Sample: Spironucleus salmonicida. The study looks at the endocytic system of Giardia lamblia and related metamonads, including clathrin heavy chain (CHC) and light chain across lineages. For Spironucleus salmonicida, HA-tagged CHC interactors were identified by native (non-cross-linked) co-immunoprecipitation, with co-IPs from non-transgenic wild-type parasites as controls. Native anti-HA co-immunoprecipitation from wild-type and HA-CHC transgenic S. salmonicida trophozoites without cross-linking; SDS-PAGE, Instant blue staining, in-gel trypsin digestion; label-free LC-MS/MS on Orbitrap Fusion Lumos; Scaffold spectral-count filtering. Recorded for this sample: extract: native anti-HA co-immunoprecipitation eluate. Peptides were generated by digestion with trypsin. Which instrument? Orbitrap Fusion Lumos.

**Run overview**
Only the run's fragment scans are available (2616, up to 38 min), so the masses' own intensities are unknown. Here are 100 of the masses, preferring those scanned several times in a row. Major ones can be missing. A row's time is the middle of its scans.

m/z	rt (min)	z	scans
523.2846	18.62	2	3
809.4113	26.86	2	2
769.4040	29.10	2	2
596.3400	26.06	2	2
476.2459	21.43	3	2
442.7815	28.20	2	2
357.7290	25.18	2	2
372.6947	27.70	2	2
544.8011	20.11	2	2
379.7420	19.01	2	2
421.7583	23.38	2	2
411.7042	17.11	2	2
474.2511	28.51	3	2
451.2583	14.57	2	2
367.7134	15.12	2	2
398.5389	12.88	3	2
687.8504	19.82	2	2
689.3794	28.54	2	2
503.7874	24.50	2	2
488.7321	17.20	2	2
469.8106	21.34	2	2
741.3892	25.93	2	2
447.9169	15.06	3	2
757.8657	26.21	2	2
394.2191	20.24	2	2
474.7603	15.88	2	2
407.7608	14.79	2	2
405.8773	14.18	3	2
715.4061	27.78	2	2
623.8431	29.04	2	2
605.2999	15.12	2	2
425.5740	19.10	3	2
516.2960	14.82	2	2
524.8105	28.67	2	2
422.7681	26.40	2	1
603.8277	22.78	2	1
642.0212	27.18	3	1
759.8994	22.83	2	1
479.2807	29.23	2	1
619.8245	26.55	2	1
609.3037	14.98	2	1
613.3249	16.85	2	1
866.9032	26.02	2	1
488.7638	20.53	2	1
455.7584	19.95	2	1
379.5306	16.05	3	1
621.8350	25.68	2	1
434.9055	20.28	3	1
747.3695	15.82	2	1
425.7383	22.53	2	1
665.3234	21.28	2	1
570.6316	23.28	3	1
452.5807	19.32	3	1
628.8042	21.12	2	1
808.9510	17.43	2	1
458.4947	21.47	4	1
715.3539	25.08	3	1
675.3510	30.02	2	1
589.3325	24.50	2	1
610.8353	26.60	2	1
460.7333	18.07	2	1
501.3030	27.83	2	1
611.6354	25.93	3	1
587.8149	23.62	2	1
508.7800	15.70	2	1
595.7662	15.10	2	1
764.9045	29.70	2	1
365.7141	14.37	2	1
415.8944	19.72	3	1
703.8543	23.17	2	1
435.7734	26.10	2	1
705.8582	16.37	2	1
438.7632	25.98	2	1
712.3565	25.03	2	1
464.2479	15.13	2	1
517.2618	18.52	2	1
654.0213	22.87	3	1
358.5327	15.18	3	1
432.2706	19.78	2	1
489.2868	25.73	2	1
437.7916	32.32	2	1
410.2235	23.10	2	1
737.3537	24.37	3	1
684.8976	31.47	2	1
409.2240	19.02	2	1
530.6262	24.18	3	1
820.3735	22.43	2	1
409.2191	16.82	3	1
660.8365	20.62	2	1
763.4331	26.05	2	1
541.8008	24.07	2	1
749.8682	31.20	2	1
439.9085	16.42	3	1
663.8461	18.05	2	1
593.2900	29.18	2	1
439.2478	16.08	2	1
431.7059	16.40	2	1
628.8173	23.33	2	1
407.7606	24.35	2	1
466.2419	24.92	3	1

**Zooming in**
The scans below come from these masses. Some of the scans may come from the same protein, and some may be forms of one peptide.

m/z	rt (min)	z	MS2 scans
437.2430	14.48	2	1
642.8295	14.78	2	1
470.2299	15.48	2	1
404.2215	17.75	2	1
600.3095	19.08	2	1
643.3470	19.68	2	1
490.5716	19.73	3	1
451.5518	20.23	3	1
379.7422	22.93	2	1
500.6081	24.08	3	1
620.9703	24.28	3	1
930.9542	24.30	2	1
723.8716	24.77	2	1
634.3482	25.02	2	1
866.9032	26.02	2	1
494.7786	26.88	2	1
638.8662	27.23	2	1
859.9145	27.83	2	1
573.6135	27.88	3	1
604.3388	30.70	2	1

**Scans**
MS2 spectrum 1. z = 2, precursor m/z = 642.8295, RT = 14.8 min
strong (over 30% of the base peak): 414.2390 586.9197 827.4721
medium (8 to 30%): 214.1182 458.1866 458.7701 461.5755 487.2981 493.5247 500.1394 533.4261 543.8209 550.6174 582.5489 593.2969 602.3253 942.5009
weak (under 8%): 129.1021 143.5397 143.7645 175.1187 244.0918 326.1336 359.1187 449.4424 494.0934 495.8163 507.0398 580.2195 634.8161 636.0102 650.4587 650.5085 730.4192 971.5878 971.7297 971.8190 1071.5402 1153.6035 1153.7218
Peak assignments:
m/z 175.1187: y1 +R
m/z 487.2981: y4 +AQI
m/z 602.3253: y5 +D
m/z 730.4192: y6 +K
m/z 827.4721: y7 +P
m/z 414.2390: y7^2+
m/z 942.5009: y8 +D
m/z 1071.5402: y9 +E
m/z 593.2969: y10^2+ +N
m/z 214.1182: b2 +VN
m/z 458.1866: b4 +ED
m/z 326.1336: b3-17
m/z 244.0918: int. NE
m/z 359.1187: int. NED
Peptide matches: {"VNEDPKDAQIR": 0.99}
From: Kinesin-like protein (SS50377_13004, V6LTC5)

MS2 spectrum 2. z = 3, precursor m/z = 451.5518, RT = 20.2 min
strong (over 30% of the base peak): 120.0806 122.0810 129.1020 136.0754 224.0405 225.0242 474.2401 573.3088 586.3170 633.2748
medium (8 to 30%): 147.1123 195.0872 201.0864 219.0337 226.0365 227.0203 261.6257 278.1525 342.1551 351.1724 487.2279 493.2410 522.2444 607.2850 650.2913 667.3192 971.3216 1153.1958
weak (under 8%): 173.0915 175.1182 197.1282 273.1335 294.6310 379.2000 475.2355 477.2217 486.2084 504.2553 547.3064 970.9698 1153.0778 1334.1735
Peak assignments:
m/z 147.1123: y1 +K
m/z 278.1525: y2 +M
m/z 379.2000: y3 +T
m/z 493.2410: y4 +N
m/z 607.2850: y5 +N
m/z 342.1551: b3 +FGH
m/z 633.2748: b5 +YQ
m/z 129.1020: y1-18
m/z 475.2355: y4-18
m/z 486.2084: int. GHYQ
m/z 120.0806: immonium F
m/z 136.0754: immonium Y
Peptide matches: {"FGHYQLNNTMK": 0.99}
From: arginine--tRNA ligase (SS50377_18688, V6LC91)

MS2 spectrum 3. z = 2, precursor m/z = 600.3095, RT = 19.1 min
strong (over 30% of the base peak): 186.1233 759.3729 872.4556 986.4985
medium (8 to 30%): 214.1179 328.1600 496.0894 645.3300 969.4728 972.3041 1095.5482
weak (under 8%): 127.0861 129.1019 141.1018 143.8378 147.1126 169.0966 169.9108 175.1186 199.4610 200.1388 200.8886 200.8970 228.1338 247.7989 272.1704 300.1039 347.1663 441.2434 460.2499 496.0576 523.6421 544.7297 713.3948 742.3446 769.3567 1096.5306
Peak assignments:
m/z 175.1186: y1 +R
m/z 347.1663: y3 +GD
m/z 460.2499: y4 +I
m/z 645.3300: y6 +GQ
m/z 759.3729: y7 +N
m/z 872.4556: y8 +I
m/z 986.4985: y9 +N
m/z 214.1179: b2 +NV
m/z 328.1600: b3 +N
m/z 441.2434: b4 +I
m/z 742.3446: y7-17
m/z 969.4728: y9-17
m/z 186.1233: a2
m/z 200.1388: int. NI-28
m/z 228.1338: int. NI
Peptide matches: {"NVNINGQIGDR": 0.99}
From: Uncharacterized protein (SS50377_16708, V6LGK9)

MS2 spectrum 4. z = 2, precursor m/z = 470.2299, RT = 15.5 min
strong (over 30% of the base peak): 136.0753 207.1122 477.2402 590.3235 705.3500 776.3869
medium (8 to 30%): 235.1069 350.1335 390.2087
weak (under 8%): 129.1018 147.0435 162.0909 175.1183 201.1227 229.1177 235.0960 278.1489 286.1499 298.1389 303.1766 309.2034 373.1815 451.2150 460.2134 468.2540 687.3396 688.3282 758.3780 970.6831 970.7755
Peak assignments:
m/z 175.1183: y1 +R
m/z 303.1766: y2 +Q
m/z 390.2087: y3 +S
m/z 477.2402: y4 +S
m/z 590.3235: y5 +L
m/z 705.3500: y6 +D
m/z 776.3869: y7 +A
m/z 235.1069: b2 +YA
m/z 350.1335: b3 +D
m/z 286.1499: y2-17
m/z 373.1815: y3-17
m/z 460.2134: y4-17
m/z 687.3396: y6-18
m/z 688.3282: y6-17
m/z 758.3780: y7-18
m/z 207.1122: a2
m/z 201.1227: int. LS
m/z 229.1177: int. DL
m/z 136.0753: immonium Y
Peptide matches: {"YADLSSQR": 0.99}
From: arginine--tRNA ligase (SS50377_18688, V6LC91)

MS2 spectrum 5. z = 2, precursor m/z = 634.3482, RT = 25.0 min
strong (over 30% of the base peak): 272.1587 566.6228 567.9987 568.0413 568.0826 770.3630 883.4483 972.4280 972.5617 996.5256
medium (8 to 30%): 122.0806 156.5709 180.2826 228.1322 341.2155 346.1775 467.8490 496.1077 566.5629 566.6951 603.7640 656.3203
Peak assignments:
m/z 656.3203: y6
m/z 770.3630: y7 +N
m/z 883.4483: y8 +L
m/z 996.5256: y9 +L
m/z 272.1587: b3 +SAI
m/z 341.2155: int. LLN
Peptide matches: {"SAILLNYSTTGK": 0.90}
From: Uncharacterized protein (SS50377_16708, V6LGK9)

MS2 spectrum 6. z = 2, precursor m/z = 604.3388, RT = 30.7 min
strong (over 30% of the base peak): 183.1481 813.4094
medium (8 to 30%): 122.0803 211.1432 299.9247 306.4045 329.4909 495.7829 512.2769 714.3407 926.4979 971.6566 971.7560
Peak assignments:
m/z 714.3407: y5
m/z 813.4094: y6 +V
m/z 926.4979: y7 +I
m/z 512.2769: y8^2+ +P
m/z 183.1481: int. PI-28
m/z 211.1432: int. PI
Peptide matches: {"LAPIVEYFQK": 0.90}
From: arginine--tRNA ligase (SS50377_18688, V6LC91)

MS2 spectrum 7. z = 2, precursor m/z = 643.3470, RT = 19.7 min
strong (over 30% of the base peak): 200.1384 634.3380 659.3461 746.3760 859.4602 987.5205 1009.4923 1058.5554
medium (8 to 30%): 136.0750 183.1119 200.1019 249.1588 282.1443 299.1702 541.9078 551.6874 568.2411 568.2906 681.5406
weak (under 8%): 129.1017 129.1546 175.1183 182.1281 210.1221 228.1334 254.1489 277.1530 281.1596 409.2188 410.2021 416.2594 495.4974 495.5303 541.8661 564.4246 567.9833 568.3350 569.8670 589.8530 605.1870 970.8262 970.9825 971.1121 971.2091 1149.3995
Peak assignments:
m/z 175.1183: y1 +R
m/z 416.2594: y3 +LQ
m/z 659.3461: y6 +GGE
m/z 746.3760: y7 +S
m/z 859.4602: y8 +L
m/z 987.5205: y9 +Q
m/z 1058.5554: y10 +A
m/z 228.1334: b2 +QV
m/z 299.1702: b3 +A
m/z 210.1221: b2-18
m/z 281.1596: b3-18
m/z 282.1443: b3-17
m/z 409.2188: b4-18
m/z 410.2021: b4-17
m/z 200.1384: a2
m/z 634.3380: precursor-18^2+
m/z 200.1019: int. AQ
Peptide matches: {"QVAQLSGGELQR": 0.99}
From: RNase L inhibitor (SS50377_10758, V6LXL1)

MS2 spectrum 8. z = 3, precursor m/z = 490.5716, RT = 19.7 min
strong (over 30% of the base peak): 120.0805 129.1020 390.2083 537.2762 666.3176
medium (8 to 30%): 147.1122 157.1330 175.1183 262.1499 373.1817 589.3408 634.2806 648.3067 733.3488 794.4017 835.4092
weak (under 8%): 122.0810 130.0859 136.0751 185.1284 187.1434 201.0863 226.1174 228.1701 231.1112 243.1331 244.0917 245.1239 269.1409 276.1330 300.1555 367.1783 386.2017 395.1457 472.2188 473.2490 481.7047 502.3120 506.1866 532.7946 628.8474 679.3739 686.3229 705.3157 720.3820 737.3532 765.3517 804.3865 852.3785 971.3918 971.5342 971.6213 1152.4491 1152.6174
Peak assignments:
m/z 175.1183: y1 +R
m/z 262.1499: y2 +S
m/z 390.2083: y3 +Q
m/z 537.2762: y4 +F
m/z 269.1409: y4^2+
m/z 666.3176: y5 +E
m/z 737.3532: y6 +A
m/z 852.3785: y7 +D
m/z 228.1701: b2 +VK
m/z 733.3488: b6
m/z 367.1783: b6^2+
m/z 804.3865: b7 +A
m/z 245.1239: y2-17
m/z 373.1817: y3-17
m/z 201.0863: int. AE
m/z 244.0917: int. DQ
m/z 276.1330: int. FQ
m/z 506.1866: int. FDQD
m/z 120.0805: immonium F
Peptide matches: {"VKFDQDAEFQSR": 0.98}
From: arginine--tRNA ligase (SS50377_18688, V6LC91)

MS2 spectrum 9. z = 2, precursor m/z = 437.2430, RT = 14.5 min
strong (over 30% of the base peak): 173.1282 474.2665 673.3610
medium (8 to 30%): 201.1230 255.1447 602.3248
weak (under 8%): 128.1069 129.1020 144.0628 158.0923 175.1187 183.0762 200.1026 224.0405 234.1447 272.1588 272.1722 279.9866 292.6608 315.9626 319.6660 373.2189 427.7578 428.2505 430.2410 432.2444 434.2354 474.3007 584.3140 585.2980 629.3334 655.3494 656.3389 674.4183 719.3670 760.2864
Peak assignments:
m/z 175.1187: y1 +R
m/z 272.1722: y2 +P
m/z 373.2189: y3 +T
m/z 474.2665: y4 +T
m/z 673.3610: y6 +AQ
m/z 201.1230: b2 +SI
m/z 272.1588: b3 +A
m/z 158.0923: y1-17
m/z 255.1447: y2-17
m/z 292.6608: y5-18^2+
m/z 655.3494: y6-18
m/z 656.3389: y6-17
m/z 173.1282: a2
m/z 200.1026: int. AQ
Peptide matches: {"SIAQTTPR": 0.99}
From: Uncharacterized protein (SS50377_16708, V6LGK9)

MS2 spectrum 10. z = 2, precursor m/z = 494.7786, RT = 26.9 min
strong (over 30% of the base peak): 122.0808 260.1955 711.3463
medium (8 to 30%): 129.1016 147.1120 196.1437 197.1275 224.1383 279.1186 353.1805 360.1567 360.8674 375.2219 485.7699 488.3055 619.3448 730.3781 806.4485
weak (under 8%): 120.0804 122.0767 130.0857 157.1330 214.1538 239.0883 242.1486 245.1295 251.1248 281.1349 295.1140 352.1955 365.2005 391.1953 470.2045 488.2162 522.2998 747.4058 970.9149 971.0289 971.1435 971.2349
Peak assignments:
m/z 147.1120: y1 +K
m/z 260.1955: y2 +I
m/z 375.2219: y3 +D
m/z 488.3055: y4 +L
m/z 619.3448: y5 +M
m/z 747.4058: y6 +Q
m/z 242.1486: b2 +QL
m/z 129.1016: y1-18
m/z 130.0857: y1-17
m/z 730.3781: y6-17
m/z 365.2005: y6-18^2+
m/z 224.1383: b2-18
m/z 352.1955: b3-18
m/z 353.1805: b3-17
m/z 711.3463: b6-18
m/z 214.1538: a2
m/z 485.7699: precursor-18^2+
m/z 245.1295: int. ML
m/z 360.1567: int. MLD
m/z 488.2162: int. QMLD
Peptide matches: {"QLQMLDIK": 0.99}
From: arginine--tRNA ligase (SS50377_18688, V6LC91)

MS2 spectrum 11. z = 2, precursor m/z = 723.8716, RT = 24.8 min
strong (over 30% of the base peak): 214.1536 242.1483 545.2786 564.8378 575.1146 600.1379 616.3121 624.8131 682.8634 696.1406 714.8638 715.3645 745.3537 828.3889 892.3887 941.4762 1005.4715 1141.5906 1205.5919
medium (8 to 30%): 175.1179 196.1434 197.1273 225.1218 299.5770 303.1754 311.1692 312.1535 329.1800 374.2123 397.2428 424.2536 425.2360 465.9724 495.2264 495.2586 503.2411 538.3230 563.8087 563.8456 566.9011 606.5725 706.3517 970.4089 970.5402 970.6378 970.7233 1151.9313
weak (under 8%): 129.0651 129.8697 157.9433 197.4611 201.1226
Peak assignments:
m/z 175.1179: y1 +R
m/z 303.1754: y2 +Q
m/z 374.2123: y3 +A
m/z 545.2786: y5 +GN
m/z 616.3121: y6 +A
m/z 745.3537: y7 +E
m/z 892.3887: y8 +M[+15.9949]
m/z 1005.4715: y9 +L
m/z 503.2411: y9^2+
m/z 1205.5919: y11 +SL
m/z 242.1483: b2 +QI
m/z 329.1800: b3 +S
m/z 828.3889: y8-64
m/z 1141.5906: y11-64
m/z 225.1218: b2-17
m/z 311.1692: b3-18
m/z 312.1535: b3-17
m/z 424.2536: b4-18
m/z 425.2360: b4-17
m/z 538.3230: b5-17
m/z 941.4762: b9-18
m/z 214.1536: a2
m/z 714.8638: precursor-18^2+
m/z 129.0651: int. AG
m/z 201.1226: int. IS
m/z 715.3645: precursor-18^2+ isotope
Peptide matches: {"QISLLM[+15.9949]EAGNAQR": 0.99}
From: Kinesin-like protein (SS50377_13004, V6LTC5)

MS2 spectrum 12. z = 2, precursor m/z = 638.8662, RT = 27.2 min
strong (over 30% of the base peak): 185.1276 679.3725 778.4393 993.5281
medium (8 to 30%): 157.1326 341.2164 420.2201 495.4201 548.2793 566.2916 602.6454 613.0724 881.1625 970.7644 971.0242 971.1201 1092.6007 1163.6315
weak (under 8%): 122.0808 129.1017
Peak assignments:
m/z 566.2916: y4
m/z 679.3725: y5 +L
m/z 778.4393: y6 +V
m/z 993.5281: y8 +SQ
m/z 1092.6007: y9 +V
m/z 1163.6315: y10 +A
m/z 185.1276: b2 +LA
m/z 129.1017: y1-18
m/z 420.2201: y3-18
m/z 548.2793: y4-18
m/z 157.1326: a2
m/z 341.2164: int. QVL
Peptide matches: {"LAVSQVLQQYK": 0.99}
From: arginine--tRNA ligase (SS50377_18688, V6LC91)

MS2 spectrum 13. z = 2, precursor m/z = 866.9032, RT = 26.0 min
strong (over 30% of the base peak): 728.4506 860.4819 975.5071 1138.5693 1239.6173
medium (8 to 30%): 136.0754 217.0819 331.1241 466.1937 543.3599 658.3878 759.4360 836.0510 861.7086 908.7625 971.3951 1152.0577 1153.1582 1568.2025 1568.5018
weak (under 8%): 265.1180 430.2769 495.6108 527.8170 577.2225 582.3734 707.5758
Peak assignments:
m/z 430.2769: y4
m/z 543.3599: y5 +L
m/z 658.3878: y6 +D
m/z 759.4360: y7 +T
m/z 860.4819: y8 +T
m/z 975.5071: y9 +D
m/z 1138.5693: y10 +Y
m/z 1239.6173: y11 +T
m/z 217.0819: b2 +TD
m/z 331.1241: b4 +GG
m/z 577.2225: b6-18
m/z 265.1180: int. YT
m/z 136.0754: immonium Y
Peptide matches: {"TDGGYTYDTTDLAAIR": 0.99}
From: arginine--tRNA ligase (SS50377_18688, V6LC91)

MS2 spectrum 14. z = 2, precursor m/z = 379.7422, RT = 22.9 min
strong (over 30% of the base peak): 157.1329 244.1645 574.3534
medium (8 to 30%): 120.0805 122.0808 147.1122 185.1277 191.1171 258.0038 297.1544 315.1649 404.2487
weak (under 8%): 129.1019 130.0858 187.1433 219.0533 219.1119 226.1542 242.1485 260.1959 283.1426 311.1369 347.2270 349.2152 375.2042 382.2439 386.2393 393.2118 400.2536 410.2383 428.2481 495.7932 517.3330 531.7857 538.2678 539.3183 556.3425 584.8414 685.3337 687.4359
Peak assignments:
m/z 147.1122: y1 +K
m/z 260.1959: y2 +I
m/z 347.2270: y3 +S
m/z 404.2487: y4 +G
m/z 517.3330: y5 +I
m/z 574.3534: y6 +G
m/z 687.4359: y7 +I
m/z 185.1277: b2 +AI
m/z 242.1485: b3 +G
m/z 129.1019: y1-18
m/z 130.0858: y1-17
m/z 386.2393: y4-18
m/z 556.3425: y6-18
m/z 157.1329: a2
m/z 315.1649: int. GIGS
Peptide matches: {"AIGIGSIK": 0.99}
From: arginine--tRNA ligase (SS50377_18688, V6LC91)

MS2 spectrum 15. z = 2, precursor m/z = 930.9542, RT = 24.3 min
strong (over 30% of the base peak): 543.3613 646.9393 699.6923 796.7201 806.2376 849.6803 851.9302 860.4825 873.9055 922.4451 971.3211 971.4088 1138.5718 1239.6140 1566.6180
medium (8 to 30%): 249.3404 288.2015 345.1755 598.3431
Against scan 13, this peptide measures about 128.10 Da heavier. Recurring here: that scan's y5, y8, y10 and y11. Shifted by that mass: that scan's b2 to 345.1755 (b3 here).
Peak assignments:
m/z 288.2015: y2 +IR
m/z 543.3613: y5 +LAA
m/z 860.4825: y8 +TTD
m/z 1138.5718: y10 +YD
m/z 1239.6140: y11 +T
m/z 345.1755: b3 +KTD
m/z 922.4451: precursor-17^2+
Peptide matches: {"KTDGGYTYDTTDLAAIR": 0.90}
From: arginine--tRNA ligase (SS50377_18688, V6LC91)

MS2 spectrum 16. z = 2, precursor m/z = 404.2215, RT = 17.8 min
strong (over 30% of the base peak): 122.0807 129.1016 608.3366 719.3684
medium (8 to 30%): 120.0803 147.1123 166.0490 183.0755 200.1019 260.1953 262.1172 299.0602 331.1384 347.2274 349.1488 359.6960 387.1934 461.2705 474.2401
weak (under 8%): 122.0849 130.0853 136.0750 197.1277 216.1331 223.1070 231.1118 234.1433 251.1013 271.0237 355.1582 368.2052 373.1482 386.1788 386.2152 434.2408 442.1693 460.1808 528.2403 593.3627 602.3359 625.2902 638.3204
Peak assignments:
m/z 147.1123: y1 +K
m/z 260.1953: y2 +L
m/z 347.2274: y3 +S
m/z 461.2705: y4 +N
m/z 608.3366: y5 +F
m/z 200.1019: b2 +AQ
m/z 129.1016: y1-18
m/z 130.0853: y1-17
m/z 719.3684: y6-17
m/z 359.6960: y6-18^2+
m/z 183.0755: b2-17
m/z 262.1172: int. FN
m/z 331.1384: int. FNS-18
m/z 349.1488: int. FNS
m/z 120.0803: immonium F
Peptide matches: {"AQFNSLK": 0.90}
From: Uncharacterized protein (SS50377_16708, V6LGK9)

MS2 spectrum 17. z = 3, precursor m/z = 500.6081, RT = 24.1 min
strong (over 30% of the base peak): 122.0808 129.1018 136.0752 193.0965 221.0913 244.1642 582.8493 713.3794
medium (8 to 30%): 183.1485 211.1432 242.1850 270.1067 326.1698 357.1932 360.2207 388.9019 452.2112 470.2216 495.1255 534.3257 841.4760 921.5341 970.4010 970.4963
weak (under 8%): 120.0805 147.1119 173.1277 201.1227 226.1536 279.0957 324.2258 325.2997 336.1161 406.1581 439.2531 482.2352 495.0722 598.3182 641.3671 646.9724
Peak assignments:
m/z 147.1119: y1 +K
m/z 244.1642: y2 +P
m/z 713.3794: y7
m/z 357.1932: y7^2+
m/z 841.4760: y8 +K
m/z 534.3257: y10^2+ +IL
m/z 582.8493: y11^2+ +P
m/z 388.9019: y11^3+
m/z 221.0913: b2 +GY
m/z 336.1161: b3 +D
m/z 129.1018: y1-18
m/z 226.1536: y2-18
m/z 598.3182: y6-18
m/z 193.0965: a2
m/z 173.1277: int. SI-28
m/z 183.1485: int. PI-28
m/z 201.1227: int. SI
m/z 211.1432: int. PI
m/z 242.1850: int. LK
m/z 270.1067: int. PGD
m/z 279.0957: int. YD
m/z 324.2258: int. PIL
m/z 326.1698: int. DPI
m/z 439.2531: int. DPIL
m/z 470.2216: int. PGDSI
m/z 136.0752: immonium Y
Peptide matches: {"GYDPILKPGDSIPK": 0.99}
From: RNase L inhibitor (SS50377_10758, V6LXL1)

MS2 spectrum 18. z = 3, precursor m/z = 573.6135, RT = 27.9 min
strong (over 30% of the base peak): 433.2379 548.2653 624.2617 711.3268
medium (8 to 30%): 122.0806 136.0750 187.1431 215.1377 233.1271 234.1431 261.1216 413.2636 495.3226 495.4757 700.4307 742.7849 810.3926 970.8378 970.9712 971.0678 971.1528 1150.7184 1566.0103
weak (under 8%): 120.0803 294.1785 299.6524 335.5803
Peak assignments:
m/z 234.1431: y2 +SK
m/z 433.2379: y4 +AQ
m/z 548.2653: y5 +D
m/z 711.3268: y6 +Y
m/z 810.3926: y7 +V
m/z 215.1377: b2 +IT
m/z 294.1785: b3-18
m/z 187.1431: a2
m/z 233.1271: int. PY-28
m/z 261.1216: int. PY
m/z 624.2617: int. PYTFD
m/z 120.0803: immonium F
m/z 136.0750: immonium Y
Peptide matches: {"ITPYTFDAVYDAQSK": 0.90}
From: Kinesin-like protein (SS50377_13004, V6LTC5)

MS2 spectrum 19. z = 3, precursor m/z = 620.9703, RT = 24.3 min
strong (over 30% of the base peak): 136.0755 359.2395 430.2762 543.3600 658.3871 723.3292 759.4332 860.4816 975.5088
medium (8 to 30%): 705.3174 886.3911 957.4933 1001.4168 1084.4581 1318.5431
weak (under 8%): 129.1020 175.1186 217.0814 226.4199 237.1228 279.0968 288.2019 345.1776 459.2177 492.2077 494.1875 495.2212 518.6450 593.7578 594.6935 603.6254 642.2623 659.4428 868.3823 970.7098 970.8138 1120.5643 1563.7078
Same neutral mass as scan 15, at another charge and at about the same time. The peaks in common include scan 15's b3, y2, y5 and y8.
Peak assignments:
m/z 175.1186: y1 +R
m/z 288.2019: y2 +I
m/z 359.2395: y3 +A
m/z 430.2762: y4 +A
m/z 543.3600: y5 +L
m/z 658.3871: y6 +D
m/z 759.4332: y7 +T
m/z 860.4816: y8 +T
m/z 975.5088: y9 +D
m/z 345.1776: b3 +KTD
m/z 459.2177: b5 +GG
m/z 723.3292: b7 +YT
m/z 886.3911: b8 +Y
m/z 1001.4168: b9 +D
m/z 1318.5431: b12 +TTD
m/z 957.4933: y9-18
m/z 1120.5643: y10-18
m/z 705.3174: b7-18
m/z 868.3823: b8-18
m/z 492.2077: b9-18^2+
m/z 1084.4581: b10-18
m/z 217.0814: int. TD
m/z 279.0968: int. YD
m/z 136.0755: immonium Y
Peptide matches: {"KTDGGYTYDTTDLAAIR": 0.99}
From: arginine--tRNA ligase (SS50377_18688, V6LC91)

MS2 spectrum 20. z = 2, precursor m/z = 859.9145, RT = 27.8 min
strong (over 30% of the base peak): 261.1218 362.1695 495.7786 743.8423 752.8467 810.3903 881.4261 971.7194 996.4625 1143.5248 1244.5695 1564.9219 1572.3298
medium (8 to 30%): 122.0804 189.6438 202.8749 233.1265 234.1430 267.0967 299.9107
Peak assignments:
m/z 234.1430: y2 +SK
m/z 810.3903: y7
m/z 881.4261: y8 +A
m/z 996.4625: y9 +D
m/z 1143.5248: y10 +F
m/z 1244.5695: y11 +T
m/z 752.8467: y13^2+ +PY
m/z 743.8423: y13-18^2+
m/z 233.1265: int. PY-28
m/z 261.1218: int. PY
m/z 362.1695: int. TPY
Peptide matches: {"ITPYTFDAVYDAQSK": 0.99}
From: Kinesin-like protein (SS50377_13004, V6LTC5)

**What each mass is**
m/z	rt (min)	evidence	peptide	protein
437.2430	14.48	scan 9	SIAQTTPR	Uncharacterized protein (V6LGK9)
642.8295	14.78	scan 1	VNEDPKDAQIR	Kinesin-like protein (V6LTC5)
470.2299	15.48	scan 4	YADLSSQR	arginine--tRNA ligase (V6LC91)
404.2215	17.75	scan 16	AQFNSLK	Uncharacterized protein (V6LGK9)
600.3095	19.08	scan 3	NVNINGQIGDR	Uncharacterized protein (V6LGK9)
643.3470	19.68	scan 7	QVAQLSGGELQR	RNase L inhibitor (V6LXL1)
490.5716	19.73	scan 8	VKFDQDAEFQSR	arginine--tRNA ligase (V6LC91)
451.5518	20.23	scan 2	FGHYQLNNTMK	arginine--tRNA ligase (V6LC91)
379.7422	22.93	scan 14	AIGIGSIK	arginine--tRNA ligase (V6LC91)
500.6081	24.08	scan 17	GYDPILKPGDSIPK	RNase L inhibitor (V6LXL1)
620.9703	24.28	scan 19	KTDGGYTYDTTDLAAIR	arginine--tRNA ligase (V6LC91)
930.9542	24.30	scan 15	KTDGGYTYDTTDLAAIR	arginine--tRNA ligase (V6LC91)
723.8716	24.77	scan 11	QISLLM[+15.9949]EAGNAQR	Kinesin-like protein (V6LTC5)
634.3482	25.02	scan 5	SAILLNYSTTGK	Uncharacterized protein (V6LGK9)
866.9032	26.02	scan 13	TDGGYTYDTTDLAAIR	arginine--tRNA ligase (V6LC91)
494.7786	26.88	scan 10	QLQMLDIK	arginine--tRNA ligase (V6LC91)
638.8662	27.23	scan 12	LAVSQVLQQYK	arginine--tRNA ligase (V6LC91)
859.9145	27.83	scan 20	ITPYTFDAVYDAQSK	Kinesin-like protein (V6LTC5)
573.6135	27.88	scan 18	ITPYTFDAVYDAQSK	Kinesin-like protein (V6LTC5)
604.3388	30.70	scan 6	LAPIVEYFQK	arginine--tRNA ligase (V6LC91)

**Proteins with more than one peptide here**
- Scans 1, 11, 18 and 20: 3 peptides of Kinesin-like protein (SS50377_13004, V6LTC5). These scans cover residues 47-61, 177-189 and 328-338 of its 588 residues.
- Scans 2, 4, 6, 8, 10, 12, 13, 14, 15 and 19: 9 peptides of arginine--tRNA ligase (SS50377_18688, V6LC91). These scans cover residues 10-20, 44-54, 58-65, 216-227, 280-289, 315-331 and 433-448 of its 590 residues.
- Scans 3, 5, 9 and 16: 4 peptides of Uncharacterized protein (SS50377_16708, V6LGK9). These scans cover residues 34-40, 171-181, 228-235 and 379-390 of its 775 residues.
- Scans 7 and 17: 2 peptides of RNase L inhibitor (SS50377_10758, V6LXL1). These scans cover residues 224-235 and 432-445 of its 641 residues.